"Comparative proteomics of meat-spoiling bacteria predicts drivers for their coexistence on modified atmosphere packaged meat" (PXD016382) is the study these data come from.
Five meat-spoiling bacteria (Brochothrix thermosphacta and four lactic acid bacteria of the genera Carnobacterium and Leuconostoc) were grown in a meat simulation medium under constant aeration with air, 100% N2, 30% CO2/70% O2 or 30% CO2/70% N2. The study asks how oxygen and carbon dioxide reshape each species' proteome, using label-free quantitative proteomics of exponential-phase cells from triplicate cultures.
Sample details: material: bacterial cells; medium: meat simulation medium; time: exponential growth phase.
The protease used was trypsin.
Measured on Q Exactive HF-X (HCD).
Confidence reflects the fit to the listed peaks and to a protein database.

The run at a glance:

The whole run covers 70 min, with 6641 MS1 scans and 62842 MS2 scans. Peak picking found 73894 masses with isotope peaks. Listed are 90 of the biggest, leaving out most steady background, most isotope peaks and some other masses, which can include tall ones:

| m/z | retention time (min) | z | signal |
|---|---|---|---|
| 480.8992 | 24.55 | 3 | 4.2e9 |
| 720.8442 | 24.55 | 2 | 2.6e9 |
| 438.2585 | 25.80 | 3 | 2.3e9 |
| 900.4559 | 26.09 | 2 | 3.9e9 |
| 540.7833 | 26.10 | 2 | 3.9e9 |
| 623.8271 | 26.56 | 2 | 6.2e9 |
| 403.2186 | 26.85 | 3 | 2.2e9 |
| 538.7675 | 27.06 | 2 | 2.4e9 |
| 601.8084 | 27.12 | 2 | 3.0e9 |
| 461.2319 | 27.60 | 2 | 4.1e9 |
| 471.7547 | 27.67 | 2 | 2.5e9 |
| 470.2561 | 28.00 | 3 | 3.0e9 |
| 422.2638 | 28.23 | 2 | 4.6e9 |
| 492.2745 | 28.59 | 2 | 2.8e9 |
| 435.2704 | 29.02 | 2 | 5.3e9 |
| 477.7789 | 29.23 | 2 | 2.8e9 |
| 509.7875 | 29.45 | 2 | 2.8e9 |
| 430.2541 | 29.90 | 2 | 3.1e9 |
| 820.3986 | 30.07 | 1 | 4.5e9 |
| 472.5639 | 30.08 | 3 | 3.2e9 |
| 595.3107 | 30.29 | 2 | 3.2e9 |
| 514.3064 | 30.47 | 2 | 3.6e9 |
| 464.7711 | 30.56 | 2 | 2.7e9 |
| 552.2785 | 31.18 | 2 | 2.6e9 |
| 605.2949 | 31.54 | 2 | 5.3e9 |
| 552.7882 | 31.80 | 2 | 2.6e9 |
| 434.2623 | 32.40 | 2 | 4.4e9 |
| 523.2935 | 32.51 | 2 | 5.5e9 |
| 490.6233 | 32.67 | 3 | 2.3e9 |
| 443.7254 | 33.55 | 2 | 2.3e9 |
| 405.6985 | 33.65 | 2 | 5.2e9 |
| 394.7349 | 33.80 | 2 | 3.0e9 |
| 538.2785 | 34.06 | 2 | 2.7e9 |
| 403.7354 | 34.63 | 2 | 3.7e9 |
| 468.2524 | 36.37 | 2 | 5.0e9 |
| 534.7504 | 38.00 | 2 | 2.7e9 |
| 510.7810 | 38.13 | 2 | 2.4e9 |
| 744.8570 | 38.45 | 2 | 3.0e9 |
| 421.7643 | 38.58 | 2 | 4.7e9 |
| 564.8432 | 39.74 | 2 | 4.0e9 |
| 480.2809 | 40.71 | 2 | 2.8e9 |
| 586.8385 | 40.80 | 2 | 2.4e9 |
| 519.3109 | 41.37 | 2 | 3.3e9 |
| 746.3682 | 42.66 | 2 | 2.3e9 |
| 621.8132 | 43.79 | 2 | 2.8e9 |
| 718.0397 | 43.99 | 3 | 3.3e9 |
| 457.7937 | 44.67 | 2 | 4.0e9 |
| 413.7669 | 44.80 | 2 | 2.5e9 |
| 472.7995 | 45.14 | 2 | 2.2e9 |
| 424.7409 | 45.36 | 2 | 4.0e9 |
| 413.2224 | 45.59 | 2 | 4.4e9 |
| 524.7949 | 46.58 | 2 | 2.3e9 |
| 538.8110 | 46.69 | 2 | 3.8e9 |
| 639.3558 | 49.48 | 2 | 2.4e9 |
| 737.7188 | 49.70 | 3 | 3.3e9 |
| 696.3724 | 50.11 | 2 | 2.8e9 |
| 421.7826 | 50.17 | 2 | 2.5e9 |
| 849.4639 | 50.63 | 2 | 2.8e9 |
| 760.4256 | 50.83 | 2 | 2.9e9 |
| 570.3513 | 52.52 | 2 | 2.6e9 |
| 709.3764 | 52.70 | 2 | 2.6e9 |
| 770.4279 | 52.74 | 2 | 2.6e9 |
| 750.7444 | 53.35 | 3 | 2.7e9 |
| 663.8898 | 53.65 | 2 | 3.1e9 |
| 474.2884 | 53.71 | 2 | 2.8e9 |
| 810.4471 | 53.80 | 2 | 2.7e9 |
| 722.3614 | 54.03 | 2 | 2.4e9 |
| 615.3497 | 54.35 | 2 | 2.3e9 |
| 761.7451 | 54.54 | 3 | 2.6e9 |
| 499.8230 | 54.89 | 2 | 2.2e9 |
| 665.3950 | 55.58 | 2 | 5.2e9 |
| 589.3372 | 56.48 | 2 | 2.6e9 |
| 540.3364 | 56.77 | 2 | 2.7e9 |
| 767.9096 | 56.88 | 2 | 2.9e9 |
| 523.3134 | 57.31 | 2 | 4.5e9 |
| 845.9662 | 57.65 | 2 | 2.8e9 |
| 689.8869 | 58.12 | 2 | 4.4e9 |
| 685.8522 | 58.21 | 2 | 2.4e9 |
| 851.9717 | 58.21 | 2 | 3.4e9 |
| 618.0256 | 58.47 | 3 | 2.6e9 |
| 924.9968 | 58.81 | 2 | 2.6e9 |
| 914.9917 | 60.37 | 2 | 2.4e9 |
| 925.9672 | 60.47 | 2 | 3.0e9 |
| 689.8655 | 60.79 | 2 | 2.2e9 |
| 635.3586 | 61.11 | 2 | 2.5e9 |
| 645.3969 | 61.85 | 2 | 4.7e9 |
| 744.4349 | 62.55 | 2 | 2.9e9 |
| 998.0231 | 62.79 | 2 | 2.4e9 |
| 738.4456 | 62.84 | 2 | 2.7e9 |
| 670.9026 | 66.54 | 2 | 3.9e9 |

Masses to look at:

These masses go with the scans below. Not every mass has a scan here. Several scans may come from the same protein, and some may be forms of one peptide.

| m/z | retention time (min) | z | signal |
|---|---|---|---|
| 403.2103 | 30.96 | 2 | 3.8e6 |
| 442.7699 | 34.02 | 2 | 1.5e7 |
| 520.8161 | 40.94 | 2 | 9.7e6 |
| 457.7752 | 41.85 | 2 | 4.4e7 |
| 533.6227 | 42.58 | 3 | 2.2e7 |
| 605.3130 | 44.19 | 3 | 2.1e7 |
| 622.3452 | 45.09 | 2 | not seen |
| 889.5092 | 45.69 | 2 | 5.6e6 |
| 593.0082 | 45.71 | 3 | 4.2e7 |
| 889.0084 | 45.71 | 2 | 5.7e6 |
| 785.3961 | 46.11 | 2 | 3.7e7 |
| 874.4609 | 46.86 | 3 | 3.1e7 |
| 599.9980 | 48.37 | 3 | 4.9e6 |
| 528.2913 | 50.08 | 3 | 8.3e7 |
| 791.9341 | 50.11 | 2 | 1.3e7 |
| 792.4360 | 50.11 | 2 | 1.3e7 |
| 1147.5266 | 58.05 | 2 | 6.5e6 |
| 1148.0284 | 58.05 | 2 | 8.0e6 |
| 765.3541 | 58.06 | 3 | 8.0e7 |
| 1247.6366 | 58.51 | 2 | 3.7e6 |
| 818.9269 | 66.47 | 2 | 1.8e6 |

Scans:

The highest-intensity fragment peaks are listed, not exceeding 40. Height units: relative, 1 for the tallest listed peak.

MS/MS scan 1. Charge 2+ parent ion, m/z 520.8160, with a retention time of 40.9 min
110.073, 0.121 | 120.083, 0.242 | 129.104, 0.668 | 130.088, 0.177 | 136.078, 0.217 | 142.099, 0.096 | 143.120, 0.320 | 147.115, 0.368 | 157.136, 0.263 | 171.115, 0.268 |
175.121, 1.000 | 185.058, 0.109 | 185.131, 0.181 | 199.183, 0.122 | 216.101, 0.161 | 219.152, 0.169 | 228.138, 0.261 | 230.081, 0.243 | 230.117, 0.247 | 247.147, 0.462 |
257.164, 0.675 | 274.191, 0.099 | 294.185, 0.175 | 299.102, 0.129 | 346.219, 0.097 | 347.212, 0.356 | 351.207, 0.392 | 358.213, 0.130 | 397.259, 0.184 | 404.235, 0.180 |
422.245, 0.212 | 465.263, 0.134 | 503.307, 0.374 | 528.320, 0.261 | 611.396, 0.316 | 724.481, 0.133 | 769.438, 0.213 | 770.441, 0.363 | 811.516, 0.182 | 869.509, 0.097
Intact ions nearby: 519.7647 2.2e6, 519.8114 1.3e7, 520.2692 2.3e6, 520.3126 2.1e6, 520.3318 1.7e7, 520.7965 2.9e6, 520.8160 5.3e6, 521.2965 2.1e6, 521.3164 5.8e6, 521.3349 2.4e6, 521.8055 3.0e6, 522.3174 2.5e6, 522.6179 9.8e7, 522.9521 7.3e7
Top hit: ALTNIGIKPN
Confidence: 0.60
Ion assignments: [(157.136, "a2"), (185.131, "b2"), (230.117, "y2"), (358.213, "y3"), (397.259, "b8-H2O(2+)"), (528.320, "y5"), (811.516, "b8")]

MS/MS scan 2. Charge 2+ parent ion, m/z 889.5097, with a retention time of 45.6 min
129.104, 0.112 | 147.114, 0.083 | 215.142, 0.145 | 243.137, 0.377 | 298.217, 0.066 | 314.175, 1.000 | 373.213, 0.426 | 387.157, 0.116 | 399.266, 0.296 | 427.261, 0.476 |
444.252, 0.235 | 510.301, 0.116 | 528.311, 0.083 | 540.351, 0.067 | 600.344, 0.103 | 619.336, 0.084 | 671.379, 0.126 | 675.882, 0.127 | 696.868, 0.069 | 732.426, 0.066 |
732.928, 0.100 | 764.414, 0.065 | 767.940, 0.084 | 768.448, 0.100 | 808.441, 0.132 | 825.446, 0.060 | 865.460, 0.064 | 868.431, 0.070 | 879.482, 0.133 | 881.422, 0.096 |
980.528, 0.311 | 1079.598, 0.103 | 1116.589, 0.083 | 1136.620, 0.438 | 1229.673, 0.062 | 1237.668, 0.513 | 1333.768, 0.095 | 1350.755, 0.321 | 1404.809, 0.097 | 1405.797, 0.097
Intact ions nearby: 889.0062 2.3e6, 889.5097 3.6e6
Top hit: IEAILTGVTAHAGVAPEK isolated at M+1
Confidence: 0.99
Ion assignments: [(129.104, "y1-H2O"), (147.114, "y1"), (215.142, "a2"), (243.137, "b2"), (298.217, "internal-AIL"), (314.175, "b3"), (373.213, "y3"), (399.266, "a4"), (427.261, "b4"), (444.252, "y4"), (540.351, "b5"), (600.344, "y6"), (619.336, "y13(2+)"), (671.379, "y7"), (675.882, "y14(2+)"), (732.426, "y15(2+)"), (732.928, "y15(2+) 13C"), (767.940, "y16(2+)"), (768.448, "y16(2+) 13C"), (808.441, "y8"), (879.482, "y9"), (980.528, "y10"), (1079.598, "y11"), (1136.620, "y12"), (1237.668, "y13"), (1333.768, "b14"), (1350.755, "y14"), (1404.809, "b15")]

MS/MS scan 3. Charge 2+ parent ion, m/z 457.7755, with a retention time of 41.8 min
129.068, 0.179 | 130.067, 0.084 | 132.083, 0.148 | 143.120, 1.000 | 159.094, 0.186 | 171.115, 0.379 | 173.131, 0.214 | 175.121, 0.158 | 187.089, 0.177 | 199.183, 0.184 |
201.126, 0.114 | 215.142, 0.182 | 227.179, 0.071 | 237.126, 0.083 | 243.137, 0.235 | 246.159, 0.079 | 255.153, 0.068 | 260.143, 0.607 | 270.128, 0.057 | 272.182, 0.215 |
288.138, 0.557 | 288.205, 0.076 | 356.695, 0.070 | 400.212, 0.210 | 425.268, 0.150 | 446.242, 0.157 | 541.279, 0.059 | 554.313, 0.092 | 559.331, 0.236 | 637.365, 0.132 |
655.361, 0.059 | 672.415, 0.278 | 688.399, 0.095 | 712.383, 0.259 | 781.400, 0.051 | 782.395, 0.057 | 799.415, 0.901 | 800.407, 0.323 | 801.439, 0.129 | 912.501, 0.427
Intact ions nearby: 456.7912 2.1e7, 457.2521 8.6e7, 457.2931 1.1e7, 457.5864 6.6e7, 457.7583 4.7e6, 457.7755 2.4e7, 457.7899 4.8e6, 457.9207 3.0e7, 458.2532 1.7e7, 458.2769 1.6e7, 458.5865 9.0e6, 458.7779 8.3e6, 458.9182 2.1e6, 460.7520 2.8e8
Top hit: LEIIAEAR
Confidence: 0.99
Ion assignments: [(175.121, "y1"), (215.142, "a2"), (243.137, "b2"), (246.159, "y2"), (446.242, "y4"), (559.331, "y5"), (672.415, "y6")]
Further peaks fit a co-eluting peptide: AVTWISGTEHIR, 3+, precursor 457.25. Ions: b2 171.115, y2 288.205, y3 425.268, y4 554.313, y5 655.361, y6 712.383, y7 799.415, y8 912.501

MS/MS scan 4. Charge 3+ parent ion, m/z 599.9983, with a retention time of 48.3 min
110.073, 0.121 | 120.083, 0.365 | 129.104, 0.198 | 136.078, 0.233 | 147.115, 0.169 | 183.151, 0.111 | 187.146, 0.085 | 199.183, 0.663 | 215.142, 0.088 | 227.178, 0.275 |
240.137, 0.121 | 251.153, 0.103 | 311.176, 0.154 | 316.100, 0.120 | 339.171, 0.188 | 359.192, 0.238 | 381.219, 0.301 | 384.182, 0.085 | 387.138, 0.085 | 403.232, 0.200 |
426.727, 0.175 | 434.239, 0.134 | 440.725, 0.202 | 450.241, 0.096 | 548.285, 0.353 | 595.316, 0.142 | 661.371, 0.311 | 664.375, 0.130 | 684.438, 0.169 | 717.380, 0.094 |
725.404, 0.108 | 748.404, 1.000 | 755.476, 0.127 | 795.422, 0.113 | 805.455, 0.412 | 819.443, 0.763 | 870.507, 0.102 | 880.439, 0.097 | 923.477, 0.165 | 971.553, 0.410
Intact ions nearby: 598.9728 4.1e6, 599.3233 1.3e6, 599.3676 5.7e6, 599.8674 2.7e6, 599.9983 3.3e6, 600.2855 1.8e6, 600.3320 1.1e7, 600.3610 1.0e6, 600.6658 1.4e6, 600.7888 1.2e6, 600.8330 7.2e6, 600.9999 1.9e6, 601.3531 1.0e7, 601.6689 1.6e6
Top hit: IHTVHEYLPIAEFTK
Confidence: 0.90
Ion assignments: [(110.073, "immonium H"), (120.083, "immonium F"), (129.104, "y1-H2O"), (136.078, "immonium Y"), (147.115, "y1"), (251.153, "b2"), (359.192, "b6(2+)"), (403.232, "y7(2+)"), (440.725, "b7(2+)"), (595.316, "y5"), (717.380, "b6"), (805.455, "y7"), (880.439, "b7")]

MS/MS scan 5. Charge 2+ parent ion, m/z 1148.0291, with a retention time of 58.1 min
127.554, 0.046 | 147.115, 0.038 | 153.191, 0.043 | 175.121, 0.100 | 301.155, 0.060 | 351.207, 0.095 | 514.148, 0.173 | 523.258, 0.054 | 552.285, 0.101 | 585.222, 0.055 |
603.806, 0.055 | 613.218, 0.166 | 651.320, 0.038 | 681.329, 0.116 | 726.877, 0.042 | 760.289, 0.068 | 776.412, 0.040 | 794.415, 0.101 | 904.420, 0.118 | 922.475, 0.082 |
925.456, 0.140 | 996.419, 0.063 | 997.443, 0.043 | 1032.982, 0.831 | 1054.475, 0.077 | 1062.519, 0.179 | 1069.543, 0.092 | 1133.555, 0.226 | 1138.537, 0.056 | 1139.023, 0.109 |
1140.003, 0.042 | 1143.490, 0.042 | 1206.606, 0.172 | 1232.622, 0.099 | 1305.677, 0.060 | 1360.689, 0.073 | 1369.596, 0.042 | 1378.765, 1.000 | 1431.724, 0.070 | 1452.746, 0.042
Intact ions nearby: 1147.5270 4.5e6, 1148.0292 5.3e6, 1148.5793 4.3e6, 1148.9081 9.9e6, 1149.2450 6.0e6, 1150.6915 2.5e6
Top hit: SVNADSC[+57.0215]EAQVAHMIETFER isolated at M+1
Confidence: 0.99
Ion assignments: [(175.121, "y1"), (301.155, "b3"), (552.285, "y4"), (681.329, "y5"), (794.415, "y6"), (904.420, "y15(2+)"), (925.456, "y7"), (1054.475, "y18(2+)"), (1062.519, "y8"), (1133.555, "y9"), (1139.023, "p-NH3(2+)"), (1143.490, "b11-H2O"), (1232.622, "y10"), (1360.689, "y11"), (1369.596, "b13"), (1431.724, "y12")]

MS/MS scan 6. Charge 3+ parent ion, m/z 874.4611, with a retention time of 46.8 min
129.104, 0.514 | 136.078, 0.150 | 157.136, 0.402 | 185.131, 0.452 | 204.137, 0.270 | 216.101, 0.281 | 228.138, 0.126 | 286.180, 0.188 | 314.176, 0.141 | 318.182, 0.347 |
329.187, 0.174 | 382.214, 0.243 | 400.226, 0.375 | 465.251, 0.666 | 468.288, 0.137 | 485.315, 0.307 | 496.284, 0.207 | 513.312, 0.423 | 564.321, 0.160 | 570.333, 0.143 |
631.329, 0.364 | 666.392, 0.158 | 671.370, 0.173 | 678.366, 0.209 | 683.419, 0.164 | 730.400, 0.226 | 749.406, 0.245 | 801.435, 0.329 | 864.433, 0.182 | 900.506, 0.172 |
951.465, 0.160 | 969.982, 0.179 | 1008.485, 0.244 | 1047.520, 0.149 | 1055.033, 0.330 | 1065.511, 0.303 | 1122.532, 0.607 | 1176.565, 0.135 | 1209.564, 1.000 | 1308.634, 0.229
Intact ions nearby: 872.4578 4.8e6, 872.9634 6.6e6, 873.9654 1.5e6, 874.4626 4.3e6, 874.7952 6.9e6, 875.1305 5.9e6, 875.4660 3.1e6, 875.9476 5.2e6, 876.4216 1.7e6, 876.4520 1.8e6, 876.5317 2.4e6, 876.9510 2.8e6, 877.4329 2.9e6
Top hit: ALTNIGIKPNYQVSGGGSDANVFNGK
Confidence: 0.99
Ion assignments: [(129.104, "y1-H2O"), (136.078, "immonium Y"), (157.136, "a2"), (185.131, "b2"), (204.137, "y2"), (216.101, "internal-TN"), (228.138, "internal-NI"), (286.180, "b3"), (318.182, "y3"), (329.187, "internal-LTN"), (382.214, "b4-H2O"), (400.226, "b4"), (465.251, "y4"), (485.315, "a5"), (496.284, "b5-NH3"), (513.312, "b5"), (564.321, "y5"), (570.333, "b6"), (666.392, "b7-NH3"), (678.366, "y6"), (683.419, "b7"), (749.406, "y7"), (864.433, "y8"), (951.465, "y9"), (969.982, "y19(2+)"), (1008.485, "y10"), (1055.033, "y21(2+)"), (1065.511, "y11"), (1122.532, "y12"), (1209.564, "y13"), (1308.634, "y14")]

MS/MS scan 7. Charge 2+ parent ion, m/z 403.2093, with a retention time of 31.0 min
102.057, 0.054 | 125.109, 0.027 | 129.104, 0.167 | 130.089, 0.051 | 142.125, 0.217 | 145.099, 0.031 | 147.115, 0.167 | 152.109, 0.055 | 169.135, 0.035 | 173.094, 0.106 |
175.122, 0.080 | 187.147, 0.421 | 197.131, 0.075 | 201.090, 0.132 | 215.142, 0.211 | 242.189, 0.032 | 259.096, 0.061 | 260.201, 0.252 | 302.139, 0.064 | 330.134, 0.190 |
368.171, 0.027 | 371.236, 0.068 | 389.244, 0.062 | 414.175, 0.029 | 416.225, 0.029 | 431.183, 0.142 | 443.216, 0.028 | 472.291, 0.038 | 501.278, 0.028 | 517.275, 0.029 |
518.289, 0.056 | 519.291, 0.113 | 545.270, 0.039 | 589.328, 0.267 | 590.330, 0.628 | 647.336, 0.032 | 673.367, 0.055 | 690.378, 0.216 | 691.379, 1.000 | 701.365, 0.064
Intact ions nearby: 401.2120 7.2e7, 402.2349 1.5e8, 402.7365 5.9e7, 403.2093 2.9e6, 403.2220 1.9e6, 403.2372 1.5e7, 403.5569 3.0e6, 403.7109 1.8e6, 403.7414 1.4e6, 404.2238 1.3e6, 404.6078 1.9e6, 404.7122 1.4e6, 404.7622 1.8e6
Top hit: no reliable match

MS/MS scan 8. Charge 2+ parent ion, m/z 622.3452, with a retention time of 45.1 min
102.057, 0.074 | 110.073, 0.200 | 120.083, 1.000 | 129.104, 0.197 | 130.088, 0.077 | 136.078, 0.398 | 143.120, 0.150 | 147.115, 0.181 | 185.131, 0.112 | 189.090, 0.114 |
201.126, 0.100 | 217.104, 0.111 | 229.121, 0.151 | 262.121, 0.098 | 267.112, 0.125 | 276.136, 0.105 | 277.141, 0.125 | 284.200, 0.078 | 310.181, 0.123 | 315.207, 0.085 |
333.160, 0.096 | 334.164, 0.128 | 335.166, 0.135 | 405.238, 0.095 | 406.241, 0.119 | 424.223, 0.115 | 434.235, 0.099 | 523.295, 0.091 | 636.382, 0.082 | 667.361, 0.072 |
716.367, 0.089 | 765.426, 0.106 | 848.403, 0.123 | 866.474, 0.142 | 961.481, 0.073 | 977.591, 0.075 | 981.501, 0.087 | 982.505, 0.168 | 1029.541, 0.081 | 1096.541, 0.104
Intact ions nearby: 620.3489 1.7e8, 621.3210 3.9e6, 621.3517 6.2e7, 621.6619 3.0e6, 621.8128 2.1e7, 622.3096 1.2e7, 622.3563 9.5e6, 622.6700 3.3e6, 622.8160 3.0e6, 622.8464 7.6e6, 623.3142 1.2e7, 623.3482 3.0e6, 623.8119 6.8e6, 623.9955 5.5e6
Top hit: HEALIQEYLK
Confidence: 0.60
Ion assignments: [(110.073, "immonium H"), (129.104, "y1-H2O"), (130.088, "y1-NH3"), (136.078, "immonium Y"), (147.115, "y1"), (267.112, "b2"), (406.241, "y3-NH3")]

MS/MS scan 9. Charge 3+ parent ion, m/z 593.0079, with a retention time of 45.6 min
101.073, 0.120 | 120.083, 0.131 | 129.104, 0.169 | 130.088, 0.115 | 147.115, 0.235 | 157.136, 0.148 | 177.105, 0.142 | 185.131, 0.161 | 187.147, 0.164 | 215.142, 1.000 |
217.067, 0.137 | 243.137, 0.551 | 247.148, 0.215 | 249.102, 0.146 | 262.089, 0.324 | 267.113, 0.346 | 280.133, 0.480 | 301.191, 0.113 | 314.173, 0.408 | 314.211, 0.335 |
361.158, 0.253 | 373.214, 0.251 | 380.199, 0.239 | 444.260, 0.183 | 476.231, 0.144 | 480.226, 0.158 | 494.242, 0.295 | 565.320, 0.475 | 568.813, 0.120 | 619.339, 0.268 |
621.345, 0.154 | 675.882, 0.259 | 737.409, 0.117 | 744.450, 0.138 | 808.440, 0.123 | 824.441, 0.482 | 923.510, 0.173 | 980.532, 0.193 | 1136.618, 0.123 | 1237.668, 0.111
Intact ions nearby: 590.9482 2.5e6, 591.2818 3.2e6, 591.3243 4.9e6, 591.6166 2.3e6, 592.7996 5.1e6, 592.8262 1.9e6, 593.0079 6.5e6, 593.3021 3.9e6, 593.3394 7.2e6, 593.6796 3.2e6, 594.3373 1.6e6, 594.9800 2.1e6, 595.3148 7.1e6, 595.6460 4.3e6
Top hit: IEAILTGVTAHAGVAPEK
Confidence: 0.99
Ion assignments: [(129.104, "y1-H2O"), (130.088, "y1-NH3"), (147.115, "y1"), (215.142, "a2"), (243.137, "b2"), (314.173, "b3"), (373.214, "y3"), (568.813, "y12(2+)"), (619.339, "y13(2+)"), (675.882, "y14(2+)"), (808.440, "y8"), (980.532, "y10"), (1136.618, "y12"), (1237.668, "y13")]
Further peaks fit a co-eluting peptide: M[+15.9949]NVSYQWLK, 2+, precursor 592.80. Ions: b2 262.089, b3 361.158, y5 737.409, y6 824.441, y7 923.510

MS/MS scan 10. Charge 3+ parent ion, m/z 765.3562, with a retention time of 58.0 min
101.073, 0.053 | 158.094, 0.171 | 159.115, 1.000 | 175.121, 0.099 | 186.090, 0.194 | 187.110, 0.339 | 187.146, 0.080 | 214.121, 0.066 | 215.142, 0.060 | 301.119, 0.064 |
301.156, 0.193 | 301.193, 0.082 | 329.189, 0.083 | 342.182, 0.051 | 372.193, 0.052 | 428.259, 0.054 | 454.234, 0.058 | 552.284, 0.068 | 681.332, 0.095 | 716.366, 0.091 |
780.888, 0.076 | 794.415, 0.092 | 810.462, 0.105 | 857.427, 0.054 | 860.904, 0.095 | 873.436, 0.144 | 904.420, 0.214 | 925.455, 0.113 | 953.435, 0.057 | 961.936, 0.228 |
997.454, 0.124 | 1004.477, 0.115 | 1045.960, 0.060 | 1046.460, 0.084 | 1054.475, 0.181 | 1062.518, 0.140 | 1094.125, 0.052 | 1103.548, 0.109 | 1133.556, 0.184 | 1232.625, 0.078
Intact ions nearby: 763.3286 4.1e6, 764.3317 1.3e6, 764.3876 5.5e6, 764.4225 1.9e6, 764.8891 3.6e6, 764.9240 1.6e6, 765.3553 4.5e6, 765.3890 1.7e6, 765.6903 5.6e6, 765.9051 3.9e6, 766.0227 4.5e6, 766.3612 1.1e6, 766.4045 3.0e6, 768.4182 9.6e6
Top hit: SVNADSC[+57.0215]EAQVAHMIETFER
Confidence: 0.99
Ion assignments: [(101.073, "immonium Q"), (158.094, "y1-NH3"), (159.115, "a2"), (175.121, "y1"), (186.090, "internal-NA"), (187.110, "b2"), (214.121, "internal-VN"), (301.119, "internal-NAD"), (301.156, "b3"), (372.193, "b4"), (552.284, "y4"), (681.332, "y5"), (716.366, "y12(2+)"), (780.888, "y13(2+)"), (794.415, "y6"), (860.904, "y14(2+)"), (904.420, "y15(2+)"), (925.455, "y7"), (961.936, "y16(2+)"), (997.454, "y17(2+)"), (1045.960, "y18-NH3(2+)"), (1046.460, "y18-NH3(2+) 13C"), (1054.475, "y18(2+)"), (1062.518, "y8"), (1133.556, "y9"), (1232.625, "y10")]

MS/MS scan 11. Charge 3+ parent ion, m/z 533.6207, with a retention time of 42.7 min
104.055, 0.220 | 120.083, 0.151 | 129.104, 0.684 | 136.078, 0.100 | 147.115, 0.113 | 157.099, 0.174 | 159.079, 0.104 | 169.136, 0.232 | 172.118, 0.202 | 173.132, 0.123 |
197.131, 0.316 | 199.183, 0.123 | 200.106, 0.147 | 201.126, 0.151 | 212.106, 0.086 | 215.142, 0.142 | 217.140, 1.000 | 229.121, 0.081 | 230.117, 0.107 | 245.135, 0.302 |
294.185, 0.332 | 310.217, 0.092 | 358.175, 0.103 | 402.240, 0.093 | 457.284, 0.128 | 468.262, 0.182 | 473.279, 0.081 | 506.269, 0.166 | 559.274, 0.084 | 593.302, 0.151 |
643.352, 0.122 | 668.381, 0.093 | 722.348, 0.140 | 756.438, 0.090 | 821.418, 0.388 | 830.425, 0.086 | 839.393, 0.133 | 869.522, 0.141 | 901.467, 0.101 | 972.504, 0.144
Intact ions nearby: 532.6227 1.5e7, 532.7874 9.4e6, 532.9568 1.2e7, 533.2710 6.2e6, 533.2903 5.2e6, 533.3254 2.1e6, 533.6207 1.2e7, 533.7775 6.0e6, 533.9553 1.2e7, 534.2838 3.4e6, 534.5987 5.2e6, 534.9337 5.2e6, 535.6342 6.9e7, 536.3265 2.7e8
Top hit: GVSAAQIAASAIHQM[+15.9949]K
Confidence: 0.90
Ion assignments: [(104.055, "immonium M"), (129.104, "a2"), (147.115, "y1"), (157.099, "b2"), (212.106, "internal-SAA-H2O"), (230.117, "internal-SAA"), (358.175, "internal-SAAQ"), (559.274, "y4"), (830.425, "y7"), (901.467, "y8"), (972.504, "y9")]

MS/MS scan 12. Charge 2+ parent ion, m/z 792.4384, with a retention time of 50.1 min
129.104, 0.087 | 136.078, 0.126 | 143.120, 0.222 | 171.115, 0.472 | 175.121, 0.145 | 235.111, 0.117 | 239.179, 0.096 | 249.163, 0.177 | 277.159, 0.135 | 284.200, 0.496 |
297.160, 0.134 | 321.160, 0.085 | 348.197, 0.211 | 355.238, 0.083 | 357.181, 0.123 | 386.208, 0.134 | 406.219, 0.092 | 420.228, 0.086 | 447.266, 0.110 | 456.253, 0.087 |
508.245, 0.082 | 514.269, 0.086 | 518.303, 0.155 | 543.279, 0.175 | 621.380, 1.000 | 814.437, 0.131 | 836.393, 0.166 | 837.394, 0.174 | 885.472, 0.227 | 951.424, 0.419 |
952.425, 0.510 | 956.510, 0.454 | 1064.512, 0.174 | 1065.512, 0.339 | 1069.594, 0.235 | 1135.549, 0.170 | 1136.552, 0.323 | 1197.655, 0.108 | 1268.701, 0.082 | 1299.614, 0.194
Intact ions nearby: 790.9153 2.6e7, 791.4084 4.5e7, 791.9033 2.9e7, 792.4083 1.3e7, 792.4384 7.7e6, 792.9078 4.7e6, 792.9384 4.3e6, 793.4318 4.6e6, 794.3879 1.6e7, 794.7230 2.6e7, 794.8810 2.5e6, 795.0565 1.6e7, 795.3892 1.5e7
Top hit: GVSAAQIAASAIHQMK isolated at M+1
Confidence: 0.99
Ion assignments: [(129.104, "a2"), (297.160, "b4-H2O"), (386.208, "b5"), (406.219, "y3"), (514.269, "b6"), (543.279, "y4"), (814.437, "y7"), (885.472, "y8"), (956.510, "y9"), (1069.594, "y10"), (1197.655, "y11"), (1268.701, "y12")]

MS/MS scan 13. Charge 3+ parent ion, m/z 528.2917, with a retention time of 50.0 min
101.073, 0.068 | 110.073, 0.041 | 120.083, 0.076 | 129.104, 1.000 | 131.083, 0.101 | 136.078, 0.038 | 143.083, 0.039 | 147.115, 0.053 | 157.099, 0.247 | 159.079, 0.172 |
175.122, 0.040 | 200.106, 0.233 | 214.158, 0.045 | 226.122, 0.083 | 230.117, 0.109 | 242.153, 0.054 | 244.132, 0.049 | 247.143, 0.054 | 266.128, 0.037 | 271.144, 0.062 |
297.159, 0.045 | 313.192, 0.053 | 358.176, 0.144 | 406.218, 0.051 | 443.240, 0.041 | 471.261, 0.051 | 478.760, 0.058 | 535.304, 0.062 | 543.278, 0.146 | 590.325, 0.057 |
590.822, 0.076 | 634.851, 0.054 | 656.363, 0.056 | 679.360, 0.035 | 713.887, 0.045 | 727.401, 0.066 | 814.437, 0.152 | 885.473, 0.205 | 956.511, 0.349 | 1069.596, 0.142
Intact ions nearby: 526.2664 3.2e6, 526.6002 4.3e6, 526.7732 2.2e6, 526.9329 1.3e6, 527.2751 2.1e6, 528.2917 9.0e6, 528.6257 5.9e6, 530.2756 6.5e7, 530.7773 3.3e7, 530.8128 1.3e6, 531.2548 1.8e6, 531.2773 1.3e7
Against scan 11, this peptide measures about 15.99 Da lighter. Recurring here: scan 11's b2 and y1. Shifted by that mass: scan 11's y4 to 543.278, y7 to 814.437, y8 to 885.473, y9 to 956.511.
Top hit: GVSAAQIAASAIHQMK
Confidence: 0.99
Ion assignments: [(101.073, "immonium Q"), (110.073, "immonium H"), (129.104, "a2"), (131.083, "internal-SA-CO"), (143.083, "internal-AA"), (147.115, "y1"), (157.099, "b2"), (159.079, "internal-SA"), (200.106, "internal-AQ"), (214.158, "internal-QI-CO"), (226.122, "b3-H2O"), (230.117, "internal-SAA"), (242.153, "internal-QI"), (244.132, "b3"), (266.128, "internal-HQ"), (271.144, "internal-AAQ"), (297.159, "b4-H2O"), (313.192, "internal-AQI"), (358.176, "internal-SAAQ"), (406.218, "y3"), (443.240, "y8(2+)"), (478.760, "y9(2+)"), (535.304, "y10(2+)"), (543.278, "y4"), (590.325, "y11-H2O(2+)"), (590.822, "y11-NH3(2+)"), (634.851, "y12(2+)"), (656.363, "y5"), (713.887, "y14(2+)"), (727.401, "y6"), (814.437, "y7"), (885.473, "y8"), (956.511, "y9"), (1069.596, "y10")]

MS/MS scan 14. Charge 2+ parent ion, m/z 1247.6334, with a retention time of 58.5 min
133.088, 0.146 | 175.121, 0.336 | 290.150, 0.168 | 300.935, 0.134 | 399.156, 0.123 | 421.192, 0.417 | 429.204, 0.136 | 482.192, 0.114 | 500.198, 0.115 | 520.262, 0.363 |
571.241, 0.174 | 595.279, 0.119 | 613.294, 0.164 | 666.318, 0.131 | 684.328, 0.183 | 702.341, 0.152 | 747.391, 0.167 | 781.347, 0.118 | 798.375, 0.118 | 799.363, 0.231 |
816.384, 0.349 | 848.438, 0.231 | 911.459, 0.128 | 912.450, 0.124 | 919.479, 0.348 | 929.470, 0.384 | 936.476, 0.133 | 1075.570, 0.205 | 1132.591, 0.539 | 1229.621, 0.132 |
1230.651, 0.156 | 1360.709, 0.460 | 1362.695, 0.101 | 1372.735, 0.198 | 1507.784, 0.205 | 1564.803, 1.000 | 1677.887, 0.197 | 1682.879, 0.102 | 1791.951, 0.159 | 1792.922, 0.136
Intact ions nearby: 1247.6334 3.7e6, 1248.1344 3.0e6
Top hit: IDAETTANIGFIN[+0.9840]GGVATNIVMDR isolated at M+1
Confidence: 0.90
Ion assignments: [(175.121, "y1"), (290.150, "y2"), (421.192, "y3"), (429.204, "b4"), (520.262, "y4"), (613.294, "b6-H2O"), (684.328, "b7-H2O"), (702.341, "b7"), (747.391, "y6"), (798.375, "b8-H2O"), (799.363, "b8-NH3"), (816.384, "b8"), (848.438, "y7"), (911.459, "b9-H2O"), (912.450, "b9-NH3"), (919.479, "y8"), (929.470, "b9"), (1075.570, "y10"), (1132.591, "y11"), (1229.621, "b12-NH3"), (1360.709, "y13"), (1507.784, "y14"), (1564.803, "y15"), (1677.887, "y16")]

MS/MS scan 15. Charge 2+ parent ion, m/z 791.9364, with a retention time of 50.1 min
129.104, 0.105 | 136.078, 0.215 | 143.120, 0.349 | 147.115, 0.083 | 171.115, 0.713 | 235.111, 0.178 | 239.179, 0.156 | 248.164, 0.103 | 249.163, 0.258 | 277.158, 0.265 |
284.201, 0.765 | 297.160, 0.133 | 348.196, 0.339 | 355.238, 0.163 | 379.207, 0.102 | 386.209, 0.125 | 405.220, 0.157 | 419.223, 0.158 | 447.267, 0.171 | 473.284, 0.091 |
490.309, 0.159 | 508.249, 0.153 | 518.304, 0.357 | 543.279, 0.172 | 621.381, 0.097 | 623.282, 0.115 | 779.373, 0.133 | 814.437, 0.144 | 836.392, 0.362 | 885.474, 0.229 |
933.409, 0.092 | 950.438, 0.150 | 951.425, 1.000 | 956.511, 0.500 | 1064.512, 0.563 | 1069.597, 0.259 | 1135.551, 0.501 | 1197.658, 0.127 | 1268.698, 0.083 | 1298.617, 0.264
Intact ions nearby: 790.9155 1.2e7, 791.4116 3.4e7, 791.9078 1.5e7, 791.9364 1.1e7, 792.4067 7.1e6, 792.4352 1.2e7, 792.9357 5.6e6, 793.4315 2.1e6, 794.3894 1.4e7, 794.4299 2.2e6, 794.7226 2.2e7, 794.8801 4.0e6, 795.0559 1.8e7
The same neutral mass as scan 13, in a different charge state and at about the same time. Recurring here: that scan's y1, y4, y7, y8, y9 and y10.
Top hit: GVSAAQIAASAIHQMK
Confidence: 0.99
Ion assignments: [(129.104, "a2"), (147.115, "y1"), (297.160, "b4-H2O"), (386.209, "b5"), (543.279, "y4"), (814.437, "y7"), (885.474, "y8"), (956.511, "y9"), (1069.597, "y10"), (1197.658, "y11"), (1268.698, "y12")]
Further peaks fit a co-eluting peptide: AVLYAINGGVDEMTK, 2+, precursor 790.91. Ions: b2 171.115, y2 248.164, b3 284.201, y3 379.207, b4 447.267, y4 508.249, b5 518.304, y5 623.282, y7 779.373, y8 836.392, y9 950.438

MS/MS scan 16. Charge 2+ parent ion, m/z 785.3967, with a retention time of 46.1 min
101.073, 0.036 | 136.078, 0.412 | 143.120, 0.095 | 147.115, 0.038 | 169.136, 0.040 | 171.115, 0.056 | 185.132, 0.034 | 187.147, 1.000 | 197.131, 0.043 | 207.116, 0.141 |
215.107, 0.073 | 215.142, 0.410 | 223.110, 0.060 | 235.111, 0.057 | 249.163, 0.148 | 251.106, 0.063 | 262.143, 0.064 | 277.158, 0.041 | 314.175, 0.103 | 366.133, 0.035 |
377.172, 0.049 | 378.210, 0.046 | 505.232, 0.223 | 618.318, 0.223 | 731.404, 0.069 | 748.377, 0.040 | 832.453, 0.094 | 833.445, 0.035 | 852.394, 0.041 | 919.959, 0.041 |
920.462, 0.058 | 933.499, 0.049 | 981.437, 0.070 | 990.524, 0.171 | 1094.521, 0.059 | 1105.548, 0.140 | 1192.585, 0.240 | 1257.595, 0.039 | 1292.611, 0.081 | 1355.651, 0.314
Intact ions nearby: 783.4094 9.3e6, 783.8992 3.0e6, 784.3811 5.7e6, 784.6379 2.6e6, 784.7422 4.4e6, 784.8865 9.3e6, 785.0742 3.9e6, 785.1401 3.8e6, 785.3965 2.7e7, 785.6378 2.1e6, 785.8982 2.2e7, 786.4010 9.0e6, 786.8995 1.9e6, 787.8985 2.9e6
Top hit: TIYSDGTTILGADDK
Confidence: 0.99
Ion assignments: [(136.078, "immonium Y"), (143.120, "internal-LG-CO"), (147.115, "y1"), (171.115, "internal-LG"), (187.147, "a2"), (197.131, "b2-H2O"), (215.142, "b2"), (223.110, "internal-YS-CO"), (249.163, "internal-IY-CO"), (251.106, "internal-YS"), (262.143, "y2"), (277.158, "internal-IY"), (366.133, "internal-YSD"), (377.172, "y3"), (378.210, "b3"), (505.232, "y5"), (618.318, "y6"), (731.404, "y7"), (832.453, "y8"), (933.499, "y9"), (990.524, "y10"), (1105.548, "y11"), (1192.585, "y12"), (1355.651, "y13")]

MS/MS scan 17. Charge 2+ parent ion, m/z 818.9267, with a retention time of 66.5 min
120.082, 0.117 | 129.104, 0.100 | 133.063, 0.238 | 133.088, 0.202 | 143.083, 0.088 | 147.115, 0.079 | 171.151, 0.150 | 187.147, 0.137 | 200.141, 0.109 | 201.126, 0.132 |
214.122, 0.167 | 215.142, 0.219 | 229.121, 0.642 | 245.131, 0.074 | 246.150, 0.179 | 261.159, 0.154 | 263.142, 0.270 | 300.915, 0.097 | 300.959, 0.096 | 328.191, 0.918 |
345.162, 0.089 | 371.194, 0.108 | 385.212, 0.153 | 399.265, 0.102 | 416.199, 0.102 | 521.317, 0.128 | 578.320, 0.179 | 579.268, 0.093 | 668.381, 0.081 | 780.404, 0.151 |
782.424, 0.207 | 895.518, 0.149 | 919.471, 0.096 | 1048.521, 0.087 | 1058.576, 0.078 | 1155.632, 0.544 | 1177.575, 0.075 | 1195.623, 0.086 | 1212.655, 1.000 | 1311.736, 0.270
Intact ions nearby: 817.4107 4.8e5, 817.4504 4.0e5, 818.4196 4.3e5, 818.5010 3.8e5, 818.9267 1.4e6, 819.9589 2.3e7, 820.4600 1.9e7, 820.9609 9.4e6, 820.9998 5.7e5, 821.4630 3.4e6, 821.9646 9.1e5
Top hit: AAAMAYQIVEEITLN
Confidence: 0.99
Ion assignments: [(133.063, "y1"), (143.083, "b2"), (214.122, "b3"), (229.121, "y2-NH3"), (246.150, "y2"), (345.162, "b4"), (416.199, "b5"), (579.268, "b6"), (919.471, "b9"), (1048.521, "b10"), (1058.576, "y9"), (1177.575, "b11")]

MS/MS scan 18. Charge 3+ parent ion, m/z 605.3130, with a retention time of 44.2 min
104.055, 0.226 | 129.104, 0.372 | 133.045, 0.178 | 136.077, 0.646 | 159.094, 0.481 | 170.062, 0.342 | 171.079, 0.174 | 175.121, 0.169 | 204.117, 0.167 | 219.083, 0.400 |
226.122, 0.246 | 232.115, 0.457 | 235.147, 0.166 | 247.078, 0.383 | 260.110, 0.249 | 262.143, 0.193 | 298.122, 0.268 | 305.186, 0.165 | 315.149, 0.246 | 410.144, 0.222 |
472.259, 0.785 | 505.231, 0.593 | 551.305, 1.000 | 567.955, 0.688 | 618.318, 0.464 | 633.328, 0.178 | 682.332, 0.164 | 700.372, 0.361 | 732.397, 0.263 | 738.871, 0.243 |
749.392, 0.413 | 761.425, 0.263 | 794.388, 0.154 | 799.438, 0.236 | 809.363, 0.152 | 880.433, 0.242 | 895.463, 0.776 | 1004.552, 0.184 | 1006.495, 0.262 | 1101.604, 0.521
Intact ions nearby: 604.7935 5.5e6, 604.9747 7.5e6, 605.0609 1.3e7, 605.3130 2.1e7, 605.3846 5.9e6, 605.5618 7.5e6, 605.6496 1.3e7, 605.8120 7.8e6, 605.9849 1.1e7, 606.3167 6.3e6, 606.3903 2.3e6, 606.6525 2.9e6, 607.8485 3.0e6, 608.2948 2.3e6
Top hit: DKTIYSDGTTILGADDK isolated at M+1
Confidence: 0.60
Ion assignments: [(136.077, "immonium Y"), (226.122, "b2-H2O"), (262.143, "y2"), (505.231, "y5"), (618.318, "y6")]

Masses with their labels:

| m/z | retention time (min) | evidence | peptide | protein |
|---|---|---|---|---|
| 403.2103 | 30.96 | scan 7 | unknown | - |
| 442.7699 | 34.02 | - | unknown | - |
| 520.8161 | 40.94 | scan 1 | ALTNIGIKPN (uncertain) | M20/M25/M40 family metallo-hydrolase (A0AAW9K1W3), if the peptide is right |
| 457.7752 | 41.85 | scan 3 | LEIIAEAR | M20/M25/M40 family metallo-hydrolase (A0AAW9K1W3) |
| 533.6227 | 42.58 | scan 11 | GVSAAQIAASAIHQM[+15.9949]K | M20/M25/M40 family metallo-hydrolase (A0AAW9K1W3) |
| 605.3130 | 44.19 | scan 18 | DKTIYSDGTTILGADDK isolated at M+1 (uncertain) | M20/M25/M40 family metallo-hydrolase (A0AAW9K1W3), if the peptide is right |
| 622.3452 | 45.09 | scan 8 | HEALIQEYLK (uncertain) | M20/M25/M40 family metallo-hydrolase (A0AAW9K1W3), if the peptide is right |
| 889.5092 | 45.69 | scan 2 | IEAILTGVTAHAGVAPEK isolated at M+1 | M20/M25/M40 family metallo-hydrolase (A0AAW9K1W3) |
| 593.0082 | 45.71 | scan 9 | IEAILTGVTAHAGVAPEK | M20/M25/M40 family metallo-hydrolase (A0AAW9K1W3) |
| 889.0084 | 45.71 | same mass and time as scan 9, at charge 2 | IEAILTGVTAHAGVAPEK | M20/M25/M40 family metallo-hydrolase (A0AAW9K1W3) |
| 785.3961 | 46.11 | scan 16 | TIYSDGTTILGADDK | M20/M25/M40 family metallo-hydrolase (A0AAW9K1W3) |
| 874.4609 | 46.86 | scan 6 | ALTNIGIKPNYQVSGGGSDANVFNGK | M20/M25/M40 family metallo-hydrolase (A0AAW9K1W3) |
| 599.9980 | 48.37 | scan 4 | IHTVHEYLPIAEFTK | M20/M25/M40 family metallo-hydrolase (A0AAW9K1W3) |
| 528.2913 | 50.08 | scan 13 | GVSAAQIAASAIHQMK | M20/M25/M40 family metallo-hydrolase (A0AAW9K1W3) |
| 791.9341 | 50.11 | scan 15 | GVSAAQIAASAIHQMK | M20/M25/M40 family metallo-hydrolase (A0AAW9K1W3) |
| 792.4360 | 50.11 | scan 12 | GVSAAQIAASAIHQMK isolated at M+1 | M20/M25/M40 family metallo-hydrolase (A0AAW9K1W3) |
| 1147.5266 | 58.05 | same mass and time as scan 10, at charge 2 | SVNADSC[+57.0215]EAQVAHMIETFER | M20/M25/M40 family metallo-hydrolase (A0AAW9K1W3) |
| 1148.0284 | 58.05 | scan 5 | SVNADSC[+57.0215]EAQVAHMIETFER isolated at M+1 | M20/M25/M40 family metallo-hydrolase (A0AAW9K1W3) |
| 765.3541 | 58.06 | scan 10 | SVNADSC[+57.0215]EAQVAHMIETFER | M20/M25/M40 family metallo-hydrolase (A0AAW9K1W3) |
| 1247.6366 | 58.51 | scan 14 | IDAETTANIGFIN[+0.9840]GGVATNIVMDR isolated at M+1 | M20/M25/M40 family metallo-hydrolase (A0AAW9K1W3) |
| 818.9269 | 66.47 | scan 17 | AAAMAYQIVEEITLN | M20/M25/M40 family metallo-hydrolase (A0AAW9K1W3) |

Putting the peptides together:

- Scans 2, 3, 4, 5, 6, 9, 10, 11, 12, 13, 14, 15, 16 and 17: 9 peptides of M20/M25/M40 family metallo-hydrolase (RAK27_06580, A0AAW9K1W3). These scans cover residues 96-110, 183-216, 220-271, 306-331 and 345-374 of its 374 residues. Scans 1, 8 and 18 may belong here too.